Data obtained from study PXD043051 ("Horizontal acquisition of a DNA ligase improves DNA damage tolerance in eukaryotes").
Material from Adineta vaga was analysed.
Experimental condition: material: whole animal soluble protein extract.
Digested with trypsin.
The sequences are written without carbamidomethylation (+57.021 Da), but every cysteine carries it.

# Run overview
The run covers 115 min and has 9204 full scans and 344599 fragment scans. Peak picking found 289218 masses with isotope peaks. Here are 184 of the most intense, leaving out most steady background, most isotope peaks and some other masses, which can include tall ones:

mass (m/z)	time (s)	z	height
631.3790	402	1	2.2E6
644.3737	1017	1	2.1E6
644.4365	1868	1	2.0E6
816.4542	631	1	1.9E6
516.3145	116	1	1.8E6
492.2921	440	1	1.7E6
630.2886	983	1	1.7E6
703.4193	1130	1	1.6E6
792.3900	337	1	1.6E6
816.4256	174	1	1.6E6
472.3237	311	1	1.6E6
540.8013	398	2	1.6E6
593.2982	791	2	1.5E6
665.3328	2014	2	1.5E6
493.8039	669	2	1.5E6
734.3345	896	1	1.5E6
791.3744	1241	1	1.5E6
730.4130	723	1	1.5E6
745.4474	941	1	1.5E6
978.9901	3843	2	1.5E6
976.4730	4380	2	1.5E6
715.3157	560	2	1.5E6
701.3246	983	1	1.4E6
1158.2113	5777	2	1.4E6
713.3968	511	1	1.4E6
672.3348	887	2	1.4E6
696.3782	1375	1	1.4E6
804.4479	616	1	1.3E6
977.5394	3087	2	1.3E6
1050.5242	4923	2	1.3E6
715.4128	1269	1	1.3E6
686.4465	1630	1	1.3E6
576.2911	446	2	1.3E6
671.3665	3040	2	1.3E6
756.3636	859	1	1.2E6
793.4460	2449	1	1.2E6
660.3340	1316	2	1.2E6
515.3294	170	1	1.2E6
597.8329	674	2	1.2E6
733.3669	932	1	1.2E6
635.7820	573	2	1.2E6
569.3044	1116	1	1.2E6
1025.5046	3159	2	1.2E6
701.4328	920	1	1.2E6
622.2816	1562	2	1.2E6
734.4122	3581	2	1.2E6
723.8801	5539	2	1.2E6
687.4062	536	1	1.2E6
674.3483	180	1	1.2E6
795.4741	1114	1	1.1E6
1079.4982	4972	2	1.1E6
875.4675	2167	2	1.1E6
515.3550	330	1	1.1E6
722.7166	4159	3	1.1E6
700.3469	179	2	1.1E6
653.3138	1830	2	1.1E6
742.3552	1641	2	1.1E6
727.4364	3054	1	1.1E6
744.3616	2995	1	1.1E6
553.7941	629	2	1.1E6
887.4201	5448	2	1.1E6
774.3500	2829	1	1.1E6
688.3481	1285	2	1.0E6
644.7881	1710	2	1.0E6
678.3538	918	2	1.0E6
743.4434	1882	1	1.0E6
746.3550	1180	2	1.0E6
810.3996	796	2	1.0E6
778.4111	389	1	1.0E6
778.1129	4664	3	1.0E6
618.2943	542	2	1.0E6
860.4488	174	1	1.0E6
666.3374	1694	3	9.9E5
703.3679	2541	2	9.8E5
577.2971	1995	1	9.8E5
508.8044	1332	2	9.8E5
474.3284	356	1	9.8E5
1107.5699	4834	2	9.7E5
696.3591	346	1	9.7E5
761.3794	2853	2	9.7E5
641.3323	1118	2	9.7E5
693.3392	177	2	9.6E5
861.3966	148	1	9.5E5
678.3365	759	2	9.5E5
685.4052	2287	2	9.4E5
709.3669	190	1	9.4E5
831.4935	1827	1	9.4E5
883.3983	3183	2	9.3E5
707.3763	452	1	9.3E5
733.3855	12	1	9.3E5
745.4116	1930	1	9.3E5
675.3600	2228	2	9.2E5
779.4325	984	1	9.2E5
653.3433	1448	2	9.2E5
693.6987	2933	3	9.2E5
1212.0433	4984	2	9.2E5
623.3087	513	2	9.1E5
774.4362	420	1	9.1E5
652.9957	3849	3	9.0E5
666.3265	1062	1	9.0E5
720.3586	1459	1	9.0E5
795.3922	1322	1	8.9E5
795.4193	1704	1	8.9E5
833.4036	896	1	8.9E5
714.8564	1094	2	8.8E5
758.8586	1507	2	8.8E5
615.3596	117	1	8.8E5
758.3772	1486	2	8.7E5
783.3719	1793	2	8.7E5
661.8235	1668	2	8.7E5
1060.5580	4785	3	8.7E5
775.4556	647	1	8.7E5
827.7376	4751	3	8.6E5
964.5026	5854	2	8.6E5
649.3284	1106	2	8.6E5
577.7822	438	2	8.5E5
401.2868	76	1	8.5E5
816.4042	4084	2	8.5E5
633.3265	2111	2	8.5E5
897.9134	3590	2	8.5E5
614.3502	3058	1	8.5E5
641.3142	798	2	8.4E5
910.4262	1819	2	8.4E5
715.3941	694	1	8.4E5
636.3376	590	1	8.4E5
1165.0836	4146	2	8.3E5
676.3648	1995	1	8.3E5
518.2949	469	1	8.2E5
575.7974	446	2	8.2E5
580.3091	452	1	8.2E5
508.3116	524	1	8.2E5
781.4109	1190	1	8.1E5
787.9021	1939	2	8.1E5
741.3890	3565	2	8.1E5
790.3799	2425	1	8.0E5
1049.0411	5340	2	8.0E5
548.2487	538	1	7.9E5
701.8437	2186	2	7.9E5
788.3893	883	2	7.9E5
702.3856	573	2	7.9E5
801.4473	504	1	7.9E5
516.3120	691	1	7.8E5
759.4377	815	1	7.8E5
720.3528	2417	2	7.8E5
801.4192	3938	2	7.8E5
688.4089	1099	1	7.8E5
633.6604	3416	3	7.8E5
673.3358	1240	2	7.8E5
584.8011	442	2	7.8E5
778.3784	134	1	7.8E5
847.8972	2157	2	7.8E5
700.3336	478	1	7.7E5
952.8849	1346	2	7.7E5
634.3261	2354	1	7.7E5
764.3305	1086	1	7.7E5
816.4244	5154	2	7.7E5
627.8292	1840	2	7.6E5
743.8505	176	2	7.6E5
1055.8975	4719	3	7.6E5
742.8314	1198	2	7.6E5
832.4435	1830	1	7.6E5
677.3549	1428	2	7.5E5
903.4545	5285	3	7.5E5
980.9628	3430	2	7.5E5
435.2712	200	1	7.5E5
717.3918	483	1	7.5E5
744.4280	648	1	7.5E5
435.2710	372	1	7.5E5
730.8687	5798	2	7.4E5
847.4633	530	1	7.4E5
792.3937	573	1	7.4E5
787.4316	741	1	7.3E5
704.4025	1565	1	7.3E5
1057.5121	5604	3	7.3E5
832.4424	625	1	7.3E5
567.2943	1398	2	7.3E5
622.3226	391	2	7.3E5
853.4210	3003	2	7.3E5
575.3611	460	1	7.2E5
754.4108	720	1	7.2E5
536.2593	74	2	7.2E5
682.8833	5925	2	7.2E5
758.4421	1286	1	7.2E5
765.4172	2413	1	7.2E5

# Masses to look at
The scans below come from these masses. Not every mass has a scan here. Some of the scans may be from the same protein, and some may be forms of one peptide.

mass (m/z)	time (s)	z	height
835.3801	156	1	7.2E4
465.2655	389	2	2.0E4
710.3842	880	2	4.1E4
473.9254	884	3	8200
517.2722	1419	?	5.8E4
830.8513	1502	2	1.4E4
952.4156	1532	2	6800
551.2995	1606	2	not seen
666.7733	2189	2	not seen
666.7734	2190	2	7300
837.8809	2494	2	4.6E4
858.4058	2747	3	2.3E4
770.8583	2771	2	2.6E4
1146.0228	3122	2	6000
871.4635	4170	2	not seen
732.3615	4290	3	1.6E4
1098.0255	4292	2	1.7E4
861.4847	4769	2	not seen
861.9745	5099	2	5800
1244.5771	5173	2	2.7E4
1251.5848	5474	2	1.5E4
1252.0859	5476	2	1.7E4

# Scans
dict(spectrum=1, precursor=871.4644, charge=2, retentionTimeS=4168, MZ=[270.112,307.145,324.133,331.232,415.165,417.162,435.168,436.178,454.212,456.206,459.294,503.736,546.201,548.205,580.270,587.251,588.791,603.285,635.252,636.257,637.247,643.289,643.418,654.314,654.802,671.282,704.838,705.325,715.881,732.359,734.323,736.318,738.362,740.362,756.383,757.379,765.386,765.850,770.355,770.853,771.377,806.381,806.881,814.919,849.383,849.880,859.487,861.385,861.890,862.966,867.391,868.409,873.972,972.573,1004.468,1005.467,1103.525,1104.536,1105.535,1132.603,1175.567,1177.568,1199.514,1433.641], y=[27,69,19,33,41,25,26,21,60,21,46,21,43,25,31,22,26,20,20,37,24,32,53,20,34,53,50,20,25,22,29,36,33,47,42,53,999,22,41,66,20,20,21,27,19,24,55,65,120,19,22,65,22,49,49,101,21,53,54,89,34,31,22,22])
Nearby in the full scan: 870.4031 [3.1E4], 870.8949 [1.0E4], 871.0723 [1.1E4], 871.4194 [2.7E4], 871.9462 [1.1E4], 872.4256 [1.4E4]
Peak assignments: 331.23 = y3 | 459.29 = y4 | 643.42 = y6 | 859.49 = y8 | 972.57 = y9 | 1132.60 = y10 | 765.39 = y14^2+ | 814.92 = y15^2+ | 770.36 = b7 | 756.38 = y14-H2O^2+ | 671.28 = int PDGQCL
Sequence: LVPDGQCLSEAIQLAK (almost certain, 99%)
From: Uncharacterized protein (IZO911_LOCUS34282, A0A818NB20, Adineta steineri)

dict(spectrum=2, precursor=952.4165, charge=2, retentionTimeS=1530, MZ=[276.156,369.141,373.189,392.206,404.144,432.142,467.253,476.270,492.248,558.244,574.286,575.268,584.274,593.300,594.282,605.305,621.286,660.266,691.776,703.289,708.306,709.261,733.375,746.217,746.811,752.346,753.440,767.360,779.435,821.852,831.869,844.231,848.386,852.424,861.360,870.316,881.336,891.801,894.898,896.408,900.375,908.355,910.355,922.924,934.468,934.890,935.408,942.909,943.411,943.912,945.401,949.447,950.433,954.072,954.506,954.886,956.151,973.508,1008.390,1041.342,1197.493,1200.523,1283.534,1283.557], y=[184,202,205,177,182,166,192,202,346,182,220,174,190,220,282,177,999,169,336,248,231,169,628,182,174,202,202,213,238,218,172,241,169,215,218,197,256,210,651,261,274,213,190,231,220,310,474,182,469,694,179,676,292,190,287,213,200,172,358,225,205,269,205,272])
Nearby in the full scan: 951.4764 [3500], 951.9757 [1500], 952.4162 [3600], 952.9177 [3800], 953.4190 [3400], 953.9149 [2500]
Peak assignments: 276.16 = y2 | 476.27 = y4 | 605.31 = y5 | 733.38 = y6 | 848.39 = y7 | 949.45 = y8 | 1283.53 = y11 | 894.90 = y15^2+ | 492.25 = b4 | 621.29 = b5 | 708.31 = b6 | 821.85 = y14-H2O^2+ | 373.19 = b3-H2O | 943.41 = precursor-H2O^2+ | 943.91 = precursor-NH3^2+
Sequence: DKFTESSCTDQESLEK (almost certain, 99%)
From: Protein kinase domain-containing protein (BJG266_LOCUS29440, A0A815VU25, Adineta steineri)

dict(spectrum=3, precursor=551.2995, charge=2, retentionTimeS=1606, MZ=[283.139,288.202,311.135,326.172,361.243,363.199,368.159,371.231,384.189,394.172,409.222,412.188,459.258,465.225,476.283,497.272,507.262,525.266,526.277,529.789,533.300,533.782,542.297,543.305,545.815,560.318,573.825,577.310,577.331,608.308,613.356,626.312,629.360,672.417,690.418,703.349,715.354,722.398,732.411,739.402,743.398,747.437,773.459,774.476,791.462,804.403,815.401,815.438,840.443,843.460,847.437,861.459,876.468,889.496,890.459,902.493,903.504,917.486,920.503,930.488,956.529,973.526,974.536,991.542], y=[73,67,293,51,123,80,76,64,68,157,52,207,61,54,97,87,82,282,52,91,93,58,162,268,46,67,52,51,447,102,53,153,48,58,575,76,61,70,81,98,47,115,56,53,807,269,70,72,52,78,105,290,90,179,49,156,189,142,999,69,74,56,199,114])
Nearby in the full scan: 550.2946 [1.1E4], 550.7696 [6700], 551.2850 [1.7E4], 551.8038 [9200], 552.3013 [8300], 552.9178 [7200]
Peak assignments: 288.20 = y2 | 476.28 = y4 | 577.33 = y5 | 690.42 = y6 | 791.46 = y7 | 311.14 = b2 | 412.19 = b3 | 525.27 = b4 | 626.31 = b5 | 459.26 = y4-NH3 | 672.42 = y6-H2O | 773.46 = y7-H2O | 394.17 = b3-H2O | 507.26 = b4-H2O | 608.31 = b5-H2O | 283.14 = a2 | 384.19 = a3 | 497.27 = a4 | 542.30 = precursor-H2O^2+
Sequence: FYTITSTLR (almost certain, 99%)
From: Uncharacterized protein (IZO911_LOCUS34282, A0A818NB20, Adineta steineri)

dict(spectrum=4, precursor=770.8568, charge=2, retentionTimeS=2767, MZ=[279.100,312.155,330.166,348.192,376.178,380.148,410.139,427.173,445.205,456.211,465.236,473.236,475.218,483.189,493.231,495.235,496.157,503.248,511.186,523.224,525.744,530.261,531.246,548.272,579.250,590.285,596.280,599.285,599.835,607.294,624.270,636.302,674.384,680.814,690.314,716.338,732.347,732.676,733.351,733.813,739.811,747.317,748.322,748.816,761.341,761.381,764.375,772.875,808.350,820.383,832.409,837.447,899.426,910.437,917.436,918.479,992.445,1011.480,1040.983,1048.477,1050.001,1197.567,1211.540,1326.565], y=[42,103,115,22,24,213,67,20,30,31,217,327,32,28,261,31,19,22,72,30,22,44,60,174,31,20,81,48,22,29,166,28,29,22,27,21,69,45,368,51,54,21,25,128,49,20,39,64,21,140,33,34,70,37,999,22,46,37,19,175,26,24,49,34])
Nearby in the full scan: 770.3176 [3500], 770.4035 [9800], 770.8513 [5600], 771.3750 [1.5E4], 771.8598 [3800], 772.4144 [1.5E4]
Peak assignments: 376.18 = y3 | 473.24 = y4 | 636.30 = y5 | 733.35 = y6 | 820.38 = y7 | 917.44 = y8 | 1048.48 = y9 | 1211.54 = y10 | 1326.57 = y11 | 330.17 = b3 | 493.23 = b4 | 624.27 = b5 | 808.35 = b7 | 456.21 = y4-NH3 | 899.43 = y8-H2O | 312.16 = b3-H2O | 475.22 = b4-H2O | 465.24 = a4 | 380.15 = int TDY | 410.14 = int DYM | 511.19 = int TDYM
Sequence: LTDYMPSPYPNDK (almost certain, 99%)
From: Cytochrome c domain-containing protein (XAT740_LOCUS30383, A0A815FSE4, Adineta ricciae)

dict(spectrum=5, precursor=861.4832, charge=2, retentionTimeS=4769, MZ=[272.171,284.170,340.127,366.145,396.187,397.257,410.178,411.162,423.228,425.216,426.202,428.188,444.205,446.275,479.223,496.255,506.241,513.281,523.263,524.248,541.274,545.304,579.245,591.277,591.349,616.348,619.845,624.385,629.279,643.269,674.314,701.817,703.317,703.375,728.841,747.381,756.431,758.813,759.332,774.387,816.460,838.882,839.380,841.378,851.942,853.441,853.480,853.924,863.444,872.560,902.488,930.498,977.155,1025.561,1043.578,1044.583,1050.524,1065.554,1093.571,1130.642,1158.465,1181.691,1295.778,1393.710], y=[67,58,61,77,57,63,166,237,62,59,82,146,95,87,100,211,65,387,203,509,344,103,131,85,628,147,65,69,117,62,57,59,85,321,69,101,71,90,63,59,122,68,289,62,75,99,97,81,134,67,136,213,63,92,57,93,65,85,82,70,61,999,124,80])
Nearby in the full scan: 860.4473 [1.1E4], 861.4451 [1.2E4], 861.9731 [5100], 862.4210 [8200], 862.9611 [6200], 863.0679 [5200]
Peak assignments: 446.28 = y4 | 872.56 = y8 | 1181.69 = y11 | 591.35 = y11^2+ | 428.19 = b6 | 541.27 = b7 | 1050.52 = b12 | 340.13 = b5-NH3 | 410.18 = b6-H2O | 411.16 = b6-NH3 | 523.26 = b7-H2O | 524.25 = b7-NH3 | 513.28 = a7 | 423.23 = int LPPD
Sequence: AGNGGALPPDLSLITLGR (highly likely, 90%)
From: Cytochrome c domain-containing protein (XAT740_LOCUS30383, A0A815FSE4, Adineta ricciae)

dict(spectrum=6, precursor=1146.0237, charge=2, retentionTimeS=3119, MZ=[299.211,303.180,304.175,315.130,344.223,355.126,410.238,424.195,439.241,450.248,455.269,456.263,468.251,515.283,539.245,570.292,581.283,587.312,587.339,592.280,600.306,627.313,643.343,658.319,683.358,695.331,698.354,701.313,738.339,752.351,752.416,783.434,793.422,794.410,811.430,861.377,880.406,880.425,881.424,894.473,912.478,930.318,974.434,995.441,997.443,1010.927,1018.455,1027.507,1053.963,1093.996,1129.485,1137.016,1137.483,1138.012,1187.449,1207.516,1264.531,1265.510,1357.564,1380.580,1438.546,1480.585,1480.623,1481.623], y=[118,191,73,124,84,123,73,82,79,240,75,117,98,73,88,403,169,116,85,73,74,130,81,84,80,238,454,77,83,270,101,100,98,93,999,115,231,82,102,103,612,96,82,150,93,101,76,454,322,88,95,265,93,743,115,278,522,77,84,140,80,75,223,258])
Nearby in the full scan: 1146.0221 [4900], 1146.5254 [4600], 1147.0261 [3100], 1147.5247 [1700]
Peak assignments: 303.18 = y2 | 450.25 = y3 | 581.28 = y4 | 695.33 = y5 | 752.35 = y6 | 880.41 = y7 | 995.44 = y8 | 1207.52 = y10 | 1264.53 = y11 | 1480.62 = y13 | 861.38 = y15^2+ | 1018.46 = y18^2+ | 1053.96 = y19^2+ | 455.27 = b5 | 570.29 = b6 | 698.35 = b7 | 811.43 = b8 | 912.48 = b9 | 1027.51 = b10 | 793.42 = b8-H2O | 794.41 = b8-NH3 | 894.47 = b9-H2O | 783.43 = a8 | 1137.02 = precursor-H2O^2+ | 315.13 = int AQD | 1481.62 = y13 isotope
Sequence: AIAAQDQITDGPDDQGNMFQR (almost certain, 99%)
From: Cytochrome c domain-containing protein (XAT740_LOCUS30383, A0A815FSE4, Adineta ricciae)

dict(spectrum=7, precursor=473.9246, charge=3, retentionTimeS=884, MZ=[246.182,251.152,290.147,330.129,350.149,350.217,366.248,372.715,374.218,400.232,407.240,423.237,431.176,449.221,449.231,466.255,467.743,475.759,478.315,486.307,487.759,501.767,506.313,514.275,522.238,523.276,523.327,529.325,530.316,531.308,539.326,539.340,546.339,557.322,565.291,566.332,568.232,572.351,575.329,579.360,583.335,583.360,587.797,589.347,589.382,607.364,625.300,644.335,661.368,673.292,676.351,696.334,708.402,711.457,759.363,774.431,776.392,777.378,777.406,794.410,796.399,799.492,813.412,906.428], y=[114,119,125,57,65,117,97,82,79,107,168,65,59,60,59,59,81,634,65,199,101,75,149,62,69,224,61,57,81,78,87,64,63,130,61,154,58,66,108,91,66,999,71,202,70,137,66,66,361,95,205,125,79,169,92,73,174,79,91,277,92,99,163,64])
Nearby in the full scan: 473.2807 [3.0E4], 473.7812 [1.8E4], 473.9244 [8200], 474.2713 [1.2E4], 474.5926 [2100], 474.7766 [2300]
Peak assignments: 246.18 = y2 | 676.35 = y6 | 813.41 = y7 | 251.15 = b2 | 350.22 = b3 | 407.24 = b4 | 506.31 = b5 | 607.36 = b6 | 372.72 = b7^2+ | 423.24 = b8^2+ | 487.76 = b9^2+ | 523.28 = b10^2+ | 587.80 = b11^2+ | 449.22 = y8-NH3^2+ | 589.35 = b6-H2O | 514.28 = b10-H2O^2+ | 478.32 = a5 | 579.36 = a6 | 330.13 = int EAE | 431.18 = int TEAE
Sequence: HLVGVTHTEAEVK (almost certain, 99%)
From: Cytochrome c domain-containing protein (XAT740_LOCUS30383, A0A815FSE4, Adineta ricciae)

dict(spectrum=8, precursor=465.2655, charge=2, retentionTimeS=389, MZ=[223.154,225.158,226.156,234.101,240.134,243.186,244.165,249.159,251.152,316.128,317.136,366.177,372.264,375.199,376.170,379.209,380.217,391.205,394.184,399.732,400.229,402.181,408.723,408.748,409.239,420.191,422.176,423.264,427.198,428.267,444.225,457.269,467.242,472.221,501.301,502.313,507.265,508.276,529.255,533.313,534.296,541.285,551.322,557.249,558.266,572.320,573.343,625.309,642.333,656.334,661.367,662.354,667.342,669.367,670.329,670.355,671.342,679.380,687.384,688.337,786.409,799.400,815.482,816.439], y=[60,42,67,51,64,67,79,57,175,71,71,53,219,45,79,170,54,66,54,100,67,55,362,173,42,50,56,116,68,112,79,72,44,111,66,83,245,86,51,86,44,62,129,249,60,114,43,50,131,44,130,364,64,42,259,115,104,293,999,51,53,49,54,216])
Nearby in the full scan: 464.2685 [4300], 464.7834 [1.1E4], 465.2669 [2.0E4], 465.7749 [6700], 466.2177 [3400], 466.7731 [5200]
Peak assignments: 423.26 = y3 | 551.32 = y4 | 679.38 = y5 | 816.44 = y6 | 408.72 = y6^2+ | 251.15 = b2 | 379.21 = b3 | 507.27 = b4 | 670.33 = b5 | 533.31 = y4-H2O | 534.30 = y4-NH3 | 662.35 = y5-NH3 | 799.40 = y6-NH3 | 223.15 = a2 | 394.18 = int HQQ | 420.19 = int QQY | 557.25 = int HQQY
Sequence: LHQQYLK (almost certain, 98%)
From: Protein kinase domain-containing protein (BJG266_LOCUS29440, A0A815VU25, Adineta steineri)

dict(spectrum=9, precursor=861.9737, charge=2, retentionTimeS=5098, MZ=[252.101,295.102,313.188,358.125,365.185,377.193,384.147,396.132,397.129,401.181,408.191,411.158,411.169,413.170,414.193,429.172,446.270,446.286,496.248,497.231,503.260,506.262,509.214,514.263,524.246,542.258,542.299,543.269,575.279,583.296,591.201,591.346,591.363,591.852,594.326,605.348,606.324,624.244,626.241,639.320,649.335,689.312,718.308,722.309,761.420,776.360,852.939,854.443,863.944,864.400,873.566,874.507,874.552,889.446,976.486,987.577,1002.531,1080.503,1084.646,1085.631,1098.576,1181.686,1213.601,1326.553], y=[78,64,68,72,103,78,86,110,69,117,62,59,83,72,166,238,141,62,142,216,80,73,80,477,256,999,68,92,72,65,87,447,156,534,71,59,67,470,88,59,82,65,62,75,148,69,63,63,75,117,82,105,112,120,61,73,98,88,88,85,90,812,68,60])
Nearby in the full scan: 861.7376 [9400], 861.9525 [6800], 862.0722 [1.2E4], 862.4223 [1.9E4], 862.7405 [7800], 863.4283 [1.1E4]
Compared with scan 5, this peptide measures about 0.98 Da heavier. Recurring here: scan 5's y4, y11 and y11^2+. Shifted by that mass: that scan's b6 to 429.17, b7 to 542.26.
Peak assignments: 446.27 = y4 | 987.58 = y9 | 1084.65 = y10 | 1181.69 = y11 | 591.35 = y11^2+ | 429.17 = b6 | 542.26 = b7 | 639.32 = b8 | 411.16 = b6-H2O | 524.25 = b7-H2O | 514.26 = a7 | 591.85 = y11^2+ isotope
Sequence: AGN[Deamidated]GGALPPDLSLITLGR (more likely than not, 80%)
From: Cytochrome c domain-containing protein (XAT740_LOCUS30383, A0A815FSE4, Adineta ricciae), if the peptide is right

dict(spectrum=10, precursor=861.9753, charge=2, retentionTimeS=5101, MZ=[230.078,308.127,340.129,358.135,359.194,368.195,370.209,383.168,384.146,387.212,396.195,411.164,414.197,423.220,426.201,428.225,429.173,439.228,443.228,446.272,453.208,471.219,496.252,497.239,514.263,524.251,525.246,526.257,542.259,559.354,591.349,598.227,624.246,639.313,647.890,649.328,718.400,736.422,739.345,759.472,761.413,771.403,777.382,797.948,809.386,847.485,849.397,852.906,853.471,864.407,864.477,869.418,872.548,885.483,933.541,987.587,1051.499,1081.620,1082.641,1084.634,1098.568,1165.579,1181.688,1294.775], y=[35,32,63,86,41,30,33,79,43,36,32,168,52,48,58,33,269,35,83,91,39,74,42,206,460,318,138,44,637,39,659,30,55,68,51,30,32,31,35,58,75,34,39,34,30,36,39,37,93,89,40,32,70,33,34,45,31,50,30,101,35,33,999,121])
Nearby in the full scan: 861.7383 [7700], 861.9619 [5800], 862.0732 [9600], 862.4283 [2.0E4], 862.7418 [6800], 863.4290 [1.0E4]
Relative to scan 5, the neutral mass is about 0.98 Da heavier. The peaks in common include scan 5's y4, y8, y11 and y11^2+. Moved by the same mass: that scan's b6 to 429.17, b7 to 542.26, b12 to 1051.50.
Peak assignments: 446.27 = y4 | 559.35 = y5 | 759.47 = y7 | 872.55 = y8 | 987.59 = y9 | 1084.63 = y10 | 1181.69 = y11 | 591.35 = y11^2+ | 1294.78 = y12 | 647.89 = y12^2+ | 797.95 = y16^2+ | 358.14 = b5 | 429.17 = b6 | 542.26 = b7 | 639.31 = b8 | 1051.50 = b12 | 340.13 = b5-H2O | 411.16 = b6-H2O | 524.25 = b7-H2O | 514.26 = a7 | 230.08 = int GN[Deamidated]G
Sequence: AGN[Deamidated]GGALPPDLSLITLGR (highly likely, 95%)
From: Cytochrome c domain-containing protein (XAT740_LOCUS30383, A0A815FSE4, Adineta ricciae)

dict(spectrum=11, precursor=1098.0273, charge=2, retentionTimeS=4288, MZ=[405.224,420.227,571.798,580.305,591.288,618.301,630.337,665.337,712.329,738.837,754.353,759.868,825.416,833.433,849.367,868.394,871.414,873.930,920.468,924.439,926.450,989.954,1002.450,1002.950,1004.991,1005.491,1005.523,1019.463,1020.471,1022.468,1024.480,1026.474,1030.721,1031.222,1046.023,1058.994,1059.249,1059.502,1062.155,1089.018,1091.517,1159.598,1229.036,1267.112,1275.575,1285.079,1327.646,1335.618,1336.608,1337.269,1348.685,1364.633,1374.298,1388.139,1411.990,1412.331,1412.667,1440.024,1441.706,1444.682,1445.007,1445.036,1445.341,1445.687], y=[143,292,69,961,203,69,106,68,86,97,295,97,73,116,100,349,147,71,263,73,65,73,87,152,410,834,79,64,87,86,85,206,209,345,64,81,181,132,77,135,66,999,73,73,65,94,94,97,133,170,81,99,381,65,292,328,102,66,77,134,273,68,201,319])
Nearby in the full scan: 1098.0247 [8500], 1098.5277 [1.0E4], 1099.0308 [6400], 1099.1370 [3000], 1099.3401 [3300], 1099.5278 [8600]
Peak assignments: 420.23 = y4 | 833.43 = y8 | 920.47 = y9 | 1327.65 = y12 | 1441.71 = y13 | 871.41 = y15^2+ | 1004.99 = y18^2+ | 591.29 = b6 | 754.35 = b7 | 868.39 = b8 | 1275.58 = b11 | 738.84 = b14^2+ | 1089.02 = precursor-H2O^2+ | 405.22 = int PGLH | 1005.49 = y18^2+ isotope
Sequence: GEPGLHYNPYFSGGWIAMAK (highly likely, 90%)
From: Cytochrome c domain-containing protein (XAT740_LOCUS30383, A0A815FSE4, Adineta ricciae)

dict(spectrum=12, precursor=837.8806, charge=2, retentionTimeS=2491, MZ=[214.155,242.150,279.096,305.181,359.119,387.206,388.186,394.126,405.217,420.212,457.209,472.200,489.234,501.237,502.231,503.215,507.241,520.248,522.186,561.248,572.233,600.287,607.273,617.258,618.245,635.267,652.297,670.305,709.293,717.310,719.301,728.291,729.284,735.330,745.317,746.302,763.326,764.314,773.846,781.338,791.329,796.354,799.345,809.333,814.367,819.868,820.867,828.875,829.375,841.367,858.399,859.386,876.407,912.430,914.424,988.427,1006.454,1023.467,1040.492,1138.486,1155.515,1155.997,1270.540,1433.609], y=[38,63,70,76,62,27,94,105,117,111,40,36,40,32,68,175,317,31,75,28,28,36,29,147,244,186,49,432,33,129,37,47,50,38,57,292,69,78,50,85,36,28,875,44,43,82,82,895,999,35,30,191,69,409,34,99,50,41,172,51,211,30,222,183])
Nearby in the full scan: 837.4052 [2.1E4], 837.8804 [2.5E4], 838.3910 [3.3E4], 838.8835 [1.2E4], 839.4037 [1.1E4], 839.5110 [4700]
Peak assignments: 305.18 = y3 | 420.21 = y4 | 507.24 = y5 | 670.31 = y6 | 799.35 = y7 | 912.43 = y8 | 1040.49 = y9 | 1155.52 = y10 | 1270.54 = y11 | 1433.61 = y12 | 717.31 = y12^2+ | 773.85 = y13^2+ | 242.15 = b2 | 405.22 = b3 | 520.25 = b4 | 635.27 = b5 | 763.33 = b6 | 876.41 = b7 | 489.23 = y5-H2O | 652.30 = y6-H2O | 781.34 = y7-H2O | 1023.47 = y9-NH3 | 1138.49 = y10-NH3 | 387.21 = b3-H2O | 388.19 = b3-NH3 | 502.23 = b4-H2O | 503.22 = b4-NH3 | 617.26 = b5-H2O | 618.25 = b5-NH3 | 745.32 = b6-H2O | 746.30 = b6-NH3 | 858.40 = b7-H2O | 859.39 = b7-NH3 | 988.43 = b8-NH3 | 214.16 = a2 | 607.27 = a5 | 735.33 = a6 | 828.88 = precursor-H2O^2+ | 829.38 = precursor-NH3^2+ | 279.10 = int YD | 359.12 = int DDQ | 394.13 = int YDD | 522.19 = int YDDQ
Sequence: QLYDDQIEYSDGTK (more likely than not, 80%); else QLYDDQLEYSDGTK (less likely, 15%)
Mass alone cannot separate the I and L versions.
From: Cytochrome c domain-containing protein (XAT740_LOCUS30383, A0A815FSE4, Adineta ricciae)

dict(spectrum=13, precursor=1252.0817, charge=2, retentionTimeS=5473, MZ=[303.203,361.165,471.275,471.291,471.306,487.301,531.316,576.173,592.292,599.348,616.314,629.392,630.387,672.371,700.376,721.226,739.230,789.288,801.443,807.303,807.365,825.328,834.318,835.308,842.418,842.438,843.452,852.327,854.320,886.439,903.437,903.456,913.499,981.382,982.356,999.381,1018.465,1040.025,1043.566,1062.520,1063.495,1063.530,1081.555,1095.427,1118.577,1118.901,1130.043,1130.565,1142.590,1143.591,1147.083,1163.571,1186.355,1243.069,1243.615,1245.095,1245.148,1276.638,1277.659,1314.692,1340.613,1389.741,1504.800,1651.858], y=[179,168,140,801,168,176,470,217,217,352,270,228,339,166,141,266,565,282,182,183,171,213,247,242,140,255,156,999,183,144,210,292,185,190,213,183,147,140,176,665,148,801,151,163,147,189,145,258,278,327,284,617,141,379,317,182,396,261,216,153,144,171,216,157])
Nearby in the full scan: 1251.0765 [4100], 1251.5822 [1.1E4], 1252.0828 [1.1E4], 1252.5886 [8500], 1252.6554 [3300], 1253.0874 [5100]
Peak assignments: 303.20 = y3 | 471.29 = y5 | 599.35 = y6 | 842.44 = y8 | 1062.52 = y10 | 1163.57 = y11 | 1276.64 = y12 | 1389.74 = y13 | 1651.86 = y15 | 1130.04 = y20^2+ | 576.17 = b5 | 739.23 = b6 | 852.33 = b7 | 999.38 = b8 | 721.23 = b6-H2O | 834.32 = b7-H2O | 835.31 = b7-NH3 | 981.38 = b8-H2O | 982.36 = b8-NH3 | 1243.07 = precursor-H2O^2+ | 1063.53 = y10 isotope
Sequence: EDGCNYIFN[Deamidated]LLTGYQDQPAGVK (more likely than not, 65%); else EDGCNYIFNLLTGYQDQPAGVK with an M+1 precursor (less likely, 30%)
The 1 Da shift has two readings: isotope or deamidation.
From: Cytochrome c domain-containing protein (XAT740_LOCUS30383, A0A815FSE4, Adineta ricciae)

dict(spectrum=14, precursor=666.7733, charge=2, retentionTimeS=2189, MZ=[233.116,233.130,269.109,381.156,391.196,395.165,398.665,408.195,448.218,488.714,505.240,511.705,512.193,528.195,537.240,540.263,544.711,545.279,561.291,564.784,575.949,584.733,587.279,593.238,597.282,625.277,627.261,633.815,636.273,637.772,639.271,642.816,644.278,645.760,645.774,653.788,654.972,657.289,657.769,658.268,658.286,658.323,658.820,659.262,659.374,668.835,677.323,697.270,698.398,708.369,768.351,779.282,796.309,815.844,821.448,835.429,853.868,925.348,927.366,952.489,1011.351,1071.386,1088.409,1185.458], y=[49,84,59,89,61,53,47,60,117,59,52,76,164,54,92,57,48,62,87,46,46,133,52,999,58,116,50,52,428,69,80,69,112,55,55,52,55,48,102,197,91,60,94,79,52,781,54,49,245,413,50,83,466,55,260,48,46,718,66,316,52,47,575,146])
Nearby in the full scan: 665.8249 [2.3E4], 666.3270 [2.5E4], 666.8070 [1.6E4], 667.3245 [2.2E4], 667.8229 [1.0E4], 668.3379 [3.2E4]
Peak assignments: 391.20 = y3 | 505.24 = y4 | 636.27 = y5 | 796.31 = y6 | 398.67 = y6^2+ | 925.35 = y7 | 1088.41 = y8 | 544.71 = y8^2+ | 1185.46 = y9 | 593.24 = y9^2+ | 408.20 = b3 | 537.24 = b4 | 697.27 = b5 | 779.28 = y6-NH3 | 1071.39 = y8-NH3 | 584.73 = y9-NH3^2+ | 657.77 = precursor-H2O^2+ | 658.27 = precursor-NH3^2+
Sequence: FPYECMNTDR (almost certain, 99%)
From: Uncharacterized protein (IZO911_LOCUS34282, A0A818NB20, Adineta steineri)
Likely co-fragmented peptide: GEGHMIFIGTDR (2+), giving 448.22 = y4 | 512.19 = b5 | 625.28 = b6 | 708.37 = y6 | 821.45 = y7 | 952.49 = y8

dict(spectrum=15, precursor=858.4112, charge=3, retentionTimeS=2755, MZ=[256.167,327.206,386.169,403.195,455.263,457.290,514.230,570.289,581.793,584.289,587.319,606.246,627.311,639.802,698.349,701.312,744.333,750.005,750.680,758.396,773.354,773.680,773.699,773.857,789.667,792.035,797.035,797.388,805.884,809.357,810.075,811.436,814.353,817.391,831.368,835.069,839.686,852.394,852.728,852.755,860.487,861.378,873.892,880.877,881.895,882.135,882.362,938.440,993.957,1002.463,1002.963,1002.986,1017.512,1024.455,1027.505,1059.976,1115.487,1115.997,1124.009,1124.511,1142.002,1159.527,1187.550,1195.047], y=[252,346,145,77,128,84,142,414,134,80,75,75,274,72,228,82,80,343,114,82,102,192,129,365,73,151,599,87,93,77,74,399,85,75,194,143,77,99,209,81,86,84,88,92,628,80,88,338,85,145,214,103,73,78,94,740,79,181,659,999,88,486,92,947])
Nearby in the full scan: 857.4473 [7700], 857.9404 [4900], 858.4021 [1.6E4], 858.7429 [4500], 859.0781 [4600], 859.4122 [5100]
Relative to scan 6, the neutral mass is about 282.18 Da heavier. Recurring here: scan 6's b5, b6, b7, b8 and b10. Moved by the same mass, divided by the ion's charge: scan 6's y15^2+ to 1002.46 (y18^2+ here), y18^2+ to 1159.53 (y21^2+ here), y19^2+ to 1195.05 (y22^2+ here).
Peak assignments: 457.29 = y4 | 581.79 = y10^2+ | 773.86 = y14^2+ | 831.37 = y15^2+ | 881.90 = y16^2+ | 938.44 = y17^2+ | 1002.46 = y18^2+ | 1059.98 = y19^2+ | 1124.01 = y20^2+ | 1159.53 = y21^2+ | 773.35 = y21^3+ | 1195.05 = y22^2+ | 797.04 = y22^3+ | 256.17 = b3 | 327.21 = b4 | 455.26 = b5 | 570.29 = b6 | 698.35 = b7 | 811.44 = b8 | 1027.51 = b10 | 993.96 = y18-NH3^2+ | 1115.49 = y20-NH3^2+ | 852.39 = precursor-H2O^3+ | 852.73 = precursor-NH3^3+ | 386.17 = int AAQD | 1002.96 = y18^2+ isotope | 1116.00 = y20-NH3^2+ isotope | 1124.51 = y20^2+ isotope
Sequence: AIAAQDQITDGPDDQGNMFQRPGK (highly likely, 90%)
From: Cytochrome c domain-containing protein (XAT740_LOCUS30383, A0A815FSE4, Adineta ricciae)

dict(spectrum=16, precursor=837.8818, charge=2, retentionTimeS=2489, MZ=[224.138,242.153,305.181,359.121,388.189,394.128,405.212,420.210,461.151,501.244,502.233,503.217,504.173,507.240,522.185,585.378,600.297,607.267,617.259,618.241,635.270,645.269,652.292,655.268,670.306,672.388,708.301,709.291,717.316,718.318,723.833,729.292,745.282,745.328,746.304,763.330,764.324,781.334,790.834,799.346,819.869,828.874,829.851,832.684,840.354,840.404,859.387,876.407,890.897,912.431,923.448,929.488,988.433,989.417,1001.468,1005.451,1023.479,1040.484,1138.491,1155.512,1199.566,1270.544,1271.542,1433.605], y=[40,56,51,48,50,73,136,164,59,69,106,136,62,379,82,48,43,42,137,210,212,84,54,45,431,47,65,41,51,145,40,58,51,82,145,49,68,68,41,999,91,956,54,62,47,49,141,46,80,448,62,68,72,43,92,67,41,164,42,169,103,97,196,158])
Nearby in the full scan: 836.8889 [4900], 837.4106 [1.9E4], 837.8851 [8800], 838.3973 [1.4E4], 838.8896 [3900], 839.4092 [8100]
Peak assignments: 305.18 = y3 | 420.21 = y4 | 507.24 = y5 | 670.31 = y6 | 799.35 = y7 | 912.43 = y8 | 1040.48 = y9 | 1155.51 = y10 | 1270.54 = y11 | 1433.61 = y12 | 717.32 = y12^2+ | 242.15 = b2 | 405.21 = b3 | 635.27 = b5 | 763.33 = b6 | 876.41 = b7 | 1005.45 = b8 | 652.29 = y6-H2O | 781.33 = y7-H2O | 1138.49 = y10-NH3 | 708.30 = y12-H2O^2+ | 224.14 = b2-H2O | 388.19 = b3-NH3 | 502.23 = b4-H2O | 503.22 = b4-NH3 | 617.26 = b5-H2O | 618.24 = b5-NH3 | 746.30 = b6-NH3 | 859.39 = b7-NH3 | 988.43 = b8-NH3 | 828.87 = precursor-H2O^2+ | 359.12 = int DDQ | 522.19 = int YDDQ
Sequence: QLYDDQIEYSDGTK (more likely than not, 80%); else QLYDDQLEYSDGTK (less likely, 15%)
Mass alone cannot separate the I and L versions.
From: Cytochrome c domain-containing protein (XAT740_LOCUS30383, A0A815FSE4, Adineta ricciae)

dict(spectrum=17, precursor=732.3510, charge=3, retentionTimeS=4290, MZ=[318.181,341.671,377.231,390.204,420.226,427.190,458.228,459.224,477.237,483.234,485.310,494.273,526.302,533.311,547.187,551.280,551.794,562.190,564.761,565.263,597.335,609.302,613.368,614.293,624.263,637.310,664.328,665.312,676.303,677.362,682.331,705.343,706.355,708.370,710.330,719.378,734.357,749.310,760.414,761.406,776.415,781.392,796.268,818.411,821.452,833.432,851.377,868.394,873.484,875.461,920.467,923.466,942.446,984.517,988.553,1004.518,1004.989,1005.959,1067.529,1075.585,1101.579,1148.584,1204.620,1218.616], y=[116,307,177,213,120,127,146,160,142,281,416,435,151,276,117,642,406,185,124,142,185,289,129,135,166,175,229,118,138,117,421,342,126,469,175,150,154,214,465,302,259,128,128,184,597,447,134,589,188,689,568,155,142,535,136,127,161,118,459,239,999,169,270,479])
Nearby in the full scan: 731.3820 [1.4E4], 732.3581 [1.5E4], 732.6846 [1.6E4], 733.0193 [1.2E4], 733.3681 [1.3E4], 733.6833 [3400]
Same neutral mass as scan 11, in a different charge state and at about the same time. Recurring here: scan 11's b8, y4, y8, y9 and y18^2+.
Peak assignments: 420.23 = y4 | 533.31 = y5 | 719.38 = y6 | 776.42 = y7 | 833.43 = y8 | 920.47 = y9 | 1067.53 = y10 | 664.33 = y12^2+ | 1004.99 = y18^2+ | 868.39 = b8 | 483.23 = b9^2+ | 564.76 = b10^2+ | 710.33 = b13^2+ | 851.38 = b8-NH3 | 682.33 = int PGLHYN | 565.26 = b10^2+ isotope
Sequence: GEPGLHYNPYFSGGWIAMAK (almost certain, 99%)
From: Cytochrome c domain-containing protein (XAT740_LOCUS30383, A0A815FSE4, Adineta ricciae)
Likely co-fragmented peptide: FVAYYIVDGYVR (2+), giving 318.18 = b3 | 494.27 = y4 | 609.30 = y5 | 708.37 = y6 | 821.45 = y7 | 984.52 = y8 | 1218.62 = y10

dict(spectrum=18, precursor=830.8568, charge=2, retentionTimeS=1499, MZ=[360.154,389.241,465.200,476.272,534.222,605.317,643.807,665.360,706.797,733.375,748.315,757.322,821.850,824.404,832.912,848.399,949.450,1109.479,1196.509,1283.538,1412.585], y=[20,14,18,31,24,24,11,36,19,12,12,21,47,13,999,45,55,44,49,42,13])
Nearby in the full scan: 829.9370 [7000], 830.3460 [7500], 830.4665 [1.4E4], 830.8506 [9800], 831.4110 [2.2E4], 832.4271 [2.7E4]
Relative to scan 2, this peptide measures about 243.12 Da lighter. Recurring here: scan 2's y4, y5, y6, y7, y8 and y11.
Peak assignments: 389.24 = y3 | 476.27 = y4 | 605.32 = y5 | 733.38 = y6 | 848.40 = y7 | 949.45 = y8 | 1109.48 = y9 | 1196.51 = y10 | 1283.54 = y11 | 1412.59 = y12 | 706.80 = y12^2+ | 757.32 = y13^2+ | 465.20 = b4 | 748.32 = y13-H2O^2+ | 360.15 = b3-H2O | 534.22 = b5-H2O | 821.85 = precursor-H2O^2+
Sequence: FTESSCTDQESLEK (almost certain, 99%)
From: Protein kinase domain-containing protein (BJG266_LOCUS29440, A0A815VU25, Adineta steineri)

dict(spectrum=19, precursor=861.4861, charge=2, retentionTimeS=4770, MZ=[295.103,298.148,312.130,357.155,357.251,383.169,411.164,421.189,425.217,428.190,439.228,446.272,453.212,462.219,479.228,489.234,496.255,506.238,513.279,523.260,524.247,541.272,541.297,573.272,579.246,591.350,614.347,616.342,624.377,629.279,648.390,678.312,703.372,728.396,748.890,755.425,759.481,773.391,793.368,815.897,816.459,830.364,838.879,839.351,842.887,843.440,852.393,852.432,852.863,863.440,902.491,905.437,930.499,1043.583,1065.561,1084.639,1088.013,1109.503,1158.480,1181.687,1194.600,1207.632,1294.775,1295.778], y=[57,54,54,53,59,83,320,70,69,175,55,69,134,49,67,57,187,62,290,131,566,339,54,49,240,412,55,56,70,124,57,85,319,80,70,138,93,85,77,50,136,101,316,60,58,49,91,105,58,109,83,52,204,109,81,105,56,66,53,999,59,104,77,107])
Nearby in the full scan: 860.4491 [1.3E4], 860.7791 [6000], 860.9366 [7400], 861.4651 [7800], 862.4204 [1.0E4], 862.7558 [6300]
Same precursor as scan 5 and at about the same time. The peaks in common include that scan's b6, b7, y4, y11 and y11^2+.
Peak assignments: 446.27 = y4 | 759.48 = y7 | 1084.64 = y10 | 1181.69 = y11 | 591.35 = y11^2+ | 1294.78 = y12 | 357.16 = b5 | 428.19 = b6 | 541.27 = b7 | 411.16 = b6-NH3 | 523.26 = b7-H2O | 524.25 = b7-NH3 | 513.28 = a7 | 1295.78 = y12 isotope
Sequence: AGNGGALPPDLSLITLGR (highly likely, 90%)
From: Cytochrome c domain-containing protein (XAT740_LOCUS30383, A0A815FSE4, Adineta ricciae)

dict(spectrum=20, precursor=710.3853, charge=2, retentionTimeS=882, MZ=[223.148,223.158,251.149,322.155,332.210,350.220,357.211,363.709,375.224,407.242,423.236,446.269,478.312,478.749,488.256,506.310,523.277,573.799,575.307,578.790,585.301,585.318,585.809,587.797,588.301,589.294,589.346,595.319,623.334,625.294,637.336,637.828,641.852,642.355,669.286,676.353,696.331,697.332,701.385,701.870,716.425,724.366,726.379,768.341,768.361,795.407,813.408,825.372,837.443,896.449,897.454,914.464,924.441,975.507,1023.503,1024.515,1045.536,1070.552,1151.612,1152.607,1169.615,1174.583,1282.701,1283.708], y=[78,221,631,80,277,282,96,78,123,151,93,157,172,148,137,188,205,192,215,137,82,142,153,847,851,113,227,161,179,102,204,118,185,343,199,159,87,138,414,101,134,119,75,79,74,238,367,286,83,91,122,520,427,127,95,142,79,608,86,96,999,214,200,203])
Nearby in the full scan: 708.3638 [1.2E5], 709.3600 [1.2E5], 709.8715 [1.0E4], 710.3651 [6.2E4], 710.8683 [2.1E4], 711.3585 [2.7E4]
Same neutral mass as scan 7, in a different charge state and at about the same time. The peaks in common include scan 7's b3, b4, b5, b8^2+, b10^2+, b11^2+, y6 and y7.
Peak assignments: 375.22 = y3 | 446.27 = y4 | 575.31 = y5 | 676.35 = y6 | 813.41 = y7 | 914.46 = y8 | 1070.55 = y10 | 1169.62 = y11 | 585.32 = y11^2+ | 1282.70 = y12 | 641.85 = y12^2+ | 251.15 = b2 | 350.22 = b3 | 407.24 = b4 | 506.31 = b5 | 423.24 = b8^2+ | 1045.54 = b10 | 523.28 = b10^2+ | 1174.58 = b11 | 587.80 = b11^2+ | 637.34 = b12^2+ | 357.21 = y3-H2O | 795.41 = y7-H2O | 896.45 = y8-H2O | 1151.61 = y11-H2O | 1152.61 = y11-NH3 | 332.21 = b3-H2O | 589.35 = b6-H2O | 363.71 = b7-H2O^2+ | 478.75 = b9-H2O^2+ | 578.79 = b11-H2O^2+ | 223.16 = a2 | 478.31 = a5 | 701.39 = precursor-H2O^2+ | 701.87 = precursor-NH3^2+ | 588.30 = b11^2+ isotope | 1283.71 = y12 isotope
Sequence: HLVGVTHTEAEVK (almost certain, 99%)
From: Cytochrome c domain-containing protein (XAT740_LOCUS30383, A0A815FSE4, Adineta ricciae)

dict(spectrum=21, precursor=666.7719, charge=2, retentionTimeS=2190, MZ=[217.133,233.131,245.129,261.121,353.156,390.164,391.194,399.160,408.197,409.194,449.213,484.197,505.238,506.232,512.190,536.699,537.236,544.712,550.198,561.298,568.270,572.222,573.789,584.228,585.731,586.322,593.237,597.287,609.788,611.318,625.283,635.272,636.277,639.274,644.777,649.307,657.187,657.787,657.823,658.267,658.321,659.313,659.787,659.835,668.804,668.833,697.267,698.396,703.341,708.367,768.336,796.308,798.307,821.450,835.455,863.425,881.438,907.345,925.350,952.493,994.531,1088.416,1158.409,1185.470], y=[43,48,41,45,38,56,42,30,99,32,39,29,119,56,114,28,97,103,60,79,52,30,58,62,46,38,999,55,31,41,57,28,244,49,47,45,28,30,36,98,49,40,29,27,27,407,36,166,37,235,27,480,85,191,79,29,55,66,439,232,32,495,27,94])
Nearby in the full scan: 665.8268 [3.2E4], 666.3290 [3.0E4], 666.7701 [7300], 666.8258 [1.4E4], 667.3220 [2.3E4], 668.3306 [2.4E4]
Same precursor as scan 14 and at about the same time. Recurring here: that scan's y4, y5, y6, y7, y8, y8^2+, y9 and y9^2+.
Peak assignments: 391.19 = y3 | 505.24 = y4 | 636.28 = y5 | 796.31 = y6 | 925.35 = y7 | 1088.42 = y8 | 544.71 = y8^2+ | 1185.47 = y9 | 593.24 = y9^2+ | 245.13 = b2 | 408.20 = b3 | 537.24 = b4 | 697.27 = b5 | 907.35 = y7-H2O | 584.23 = y9-H2O^2+ | 217.13 = a2 | 390.16 = int PYE | 550.20 = int PYEC
Sequence: FPYECMNTDR (almost certain, 99%)
From: Uncharacterized protein (IZO911_LOCUS34282, A0A818NB20, Adineta steineri)
Likely co-fragmented peptide: GEGHMIFIGTDR (2+), giving 512.19 = b5 | 561.30 = y5 | 708.37 = y6 | 821.45 = y7 | 952.49 = y8

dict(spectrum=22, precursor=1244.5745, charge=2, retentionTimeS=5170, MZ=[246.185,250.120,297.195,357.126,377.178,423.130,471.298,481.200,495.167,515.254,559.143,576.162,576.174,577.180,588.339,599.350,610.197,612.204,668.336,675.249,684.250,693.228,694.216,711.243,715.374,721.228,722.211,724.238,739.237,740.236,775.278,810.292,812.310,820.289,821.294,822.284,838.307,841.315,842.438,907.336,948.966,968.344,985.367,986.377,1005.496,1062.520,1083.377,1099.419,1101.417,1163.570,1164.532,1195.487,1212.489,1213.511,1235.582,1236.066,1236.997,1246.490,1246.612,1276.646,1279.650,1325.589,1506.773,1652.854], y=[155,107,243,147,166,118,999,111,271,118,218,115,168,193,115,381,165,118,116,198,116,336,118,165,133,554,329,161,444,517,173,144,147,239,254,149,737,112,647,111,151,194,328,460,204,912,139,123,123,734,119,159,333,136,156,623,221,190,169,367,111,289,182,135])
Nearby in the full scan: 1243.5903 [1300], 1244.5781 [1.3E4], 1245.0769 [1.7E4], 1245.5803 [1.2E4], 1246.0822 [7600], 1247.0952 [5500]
Peak assignments: 246.19 = y2 | 471.30 = y5 | 599.35 = y6 | 842.44 = y8 | 1005.50 = y9 | 1062.52 = y10 | 1163.57 = y11 | 1276.65 = y12 | 576.17 = b5 | 739.24 = b6 | 838.31 = b7 | 985.37 = b8 | 1099.42 = b9 | 1212.49 = b10 | 1325.59 = b11 | 559.14 = b5-NH3 | 721.23 = b6-H2O | 722.21 = b6-NH3 | 820.29 = b7-H2O | 968.34 = b8-NH3 | 1195.49 = b10-NH3 | 711.24 = a6 | 1235.58 = precursor-H2O^2+ | 1236.07 = precursor-NH3^2+ | 495.17 = int GCNY | 821.29 = b7-H2O isotope
Sequence: EDGCNYVFNLLTGYQDQPAGVK (almost certain, 99%)
From: a variant or close relative of Cytochrome c domain-containing protein (XAT740_LOCUS30383, A0A815FSE4, Adineta ricciae)

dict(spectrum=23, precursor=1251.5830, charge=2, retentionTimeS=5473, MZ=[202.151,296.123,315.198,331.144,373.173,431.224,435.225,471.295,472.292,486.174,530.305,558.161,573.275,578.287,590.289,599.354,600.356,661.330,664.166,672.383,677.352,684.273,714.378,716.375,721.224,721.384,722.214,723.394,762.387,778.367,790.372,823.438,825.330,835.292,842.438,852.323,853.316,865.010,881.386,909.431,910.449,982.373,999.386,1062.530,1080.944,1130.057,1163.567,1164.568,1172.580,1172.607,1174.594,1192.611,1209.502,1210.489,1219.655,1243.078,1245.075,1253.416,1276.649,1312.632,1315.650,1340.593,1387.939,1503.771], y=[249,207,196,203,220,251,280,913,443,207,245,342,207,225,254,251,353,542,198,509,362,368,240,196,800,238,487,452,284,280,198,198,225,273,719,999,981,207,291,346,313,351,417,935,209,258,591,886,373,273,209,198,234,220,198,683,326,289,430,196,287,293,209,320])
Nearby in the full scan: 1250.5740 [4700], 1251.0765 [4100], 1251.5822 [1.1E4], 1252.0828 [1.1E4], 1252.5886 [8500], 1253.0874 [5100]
Peak assignments: 471.30 = y5 | 599.35 = y6 | 714.38 = y7 | 842.44 = y8 | 1062.53 = y10 | 1163.57 = y11 | 1276.65 = y12 | 1503.77 = y14 | 852.32 = b7 | 999.39 = b8 | 573.28 = y11-H2O^2+ | 558.16 = b5-H2O | 721.22 = b6-H2O | 722.21 = b6-NH3 | 835.29 = b7-NH3 | 982.37 = b8-NH3 | 1209.50 = b10-NH3 | 1243.08 = precursor-NH3^2+ | 435.23 = int LTGY
Sequence: EDGCNYIFNLLTGYQDQPAGVK (highly likely, 90%)
From: Cytochrome c domain-containing protein (XAT740_LOCUS30383, A0A815FSE4, Adineta ricciae)

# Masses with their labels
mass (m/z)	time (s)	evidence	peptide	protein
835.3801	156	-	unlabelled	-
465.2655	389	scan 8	LHQQYLK	Protein kinase domain-containing protein (A0A815VU25)
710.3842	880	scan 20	HLVGVTHTEAEVK	Cytochrome c domain-containing protein (A0A815FSE4)
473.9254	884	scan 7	HLVGVTHTEAEVK	Cytochrome c domain-containing protein (A0A815FSE4)
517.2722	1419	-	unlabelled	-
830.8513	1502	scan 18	FTESSCTDQESLEK	Protein kinase domain-containing protein (A0A815VU25)
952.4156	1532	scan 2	DKFTESSCTDQESLEK	Protein kinase domain-containing protein (A0A815VU25)
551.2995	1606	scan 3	FYTITSTLR	Uncharacterized protein (A0A818NB20)
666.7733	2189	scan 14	FPYECMNTDR	Uncharacterized protein (A0A818NB20)
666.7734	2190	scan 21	FPYECMNTDR	Uncharacterized protein (A0A818NB20)
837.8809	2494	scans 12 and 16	QLYDDQIEYSDGTK (I or L uncertain)	Cytochrome c domain-containing protein (A0A815FSE4)
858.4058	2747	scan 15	AIAAQDQITDGPDDQGNMFQRPGK	Cytochrome c domain-containing protein (A0A815FSE4)
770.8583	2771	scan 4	LTDYMPSPYPNDK	Cytochrome c domain-containing protein (A0A815FSE4)
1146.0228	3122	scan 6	AIAAQDQITDGPDDQGNMFQR	Cytochrome c domain-containing protein (A0A815FSE4)
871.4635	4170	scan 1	LVPDGQCLSEAIQLAK	Uncharacterized protein (A0A818NB20)
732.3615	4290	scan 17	GEPGLHYNPYFSGGWIAMAK	Cytochrome c domain-containing protein (A0A815FSE4)
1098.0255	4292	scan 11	GEPGLHYNPYFSGGWIAMAK	Cytochrome c domain-containing protein (A0A815FSE4)
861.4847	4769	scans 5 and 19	AGNGGALPPDLSLITLGR	Cytochrome c domain-containing protein (A0A815FSE4)
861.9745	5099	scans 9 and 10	AGN[Deamidated]GGALPPDLSLITLGR	Cytochrome c domain-containing protein (A0A815FSE4)
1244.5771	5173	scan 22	EDGCNYVFNLLTGYQDQPAGVK	a variant or close relative of Cytochrome c domain-containing protein (A0A815FSE4)
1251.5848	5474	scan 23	EDGCNYIFNLLTGYQDQPAGVK	Cytochrome c domain-containing protein (A0A815FSE4)
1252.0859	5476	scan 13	EDGCNYIFN[Deamidated]LLTGYQDQPAGVK (uncertain)	Cytochrome c domain-containing protein (A0A815FSE4)

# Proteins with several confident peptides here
- Scans 1, 3, 14 and 21: 3 peptides of Uncharacterized protein (IZO911_LOCUS34282, A0A818NB20, Adineta steineri). These scans cover residues 16-24, 213-228 and 233-242 of its 294 residues.
- Scans 2, 8 and 18: 3 peptides of Protein kinase domain-containing protein (BJG266_LOCUS29440, A0A815VU25, Adineta steineri). These scans cover residues 306-321 and 1103-1109 of its 1222 residues.
- Scans 4, 5, 6, 7, 10, 11, 12, 13, 15, 16, 17, 19, 20, 22 and 23: 9 peptides of Cytochrome c domain-containing protein (XAT740_LOCUS30383, A0A815FSE4, Adineta ricciae) or of its close relatives. Scan 9 may belong here too.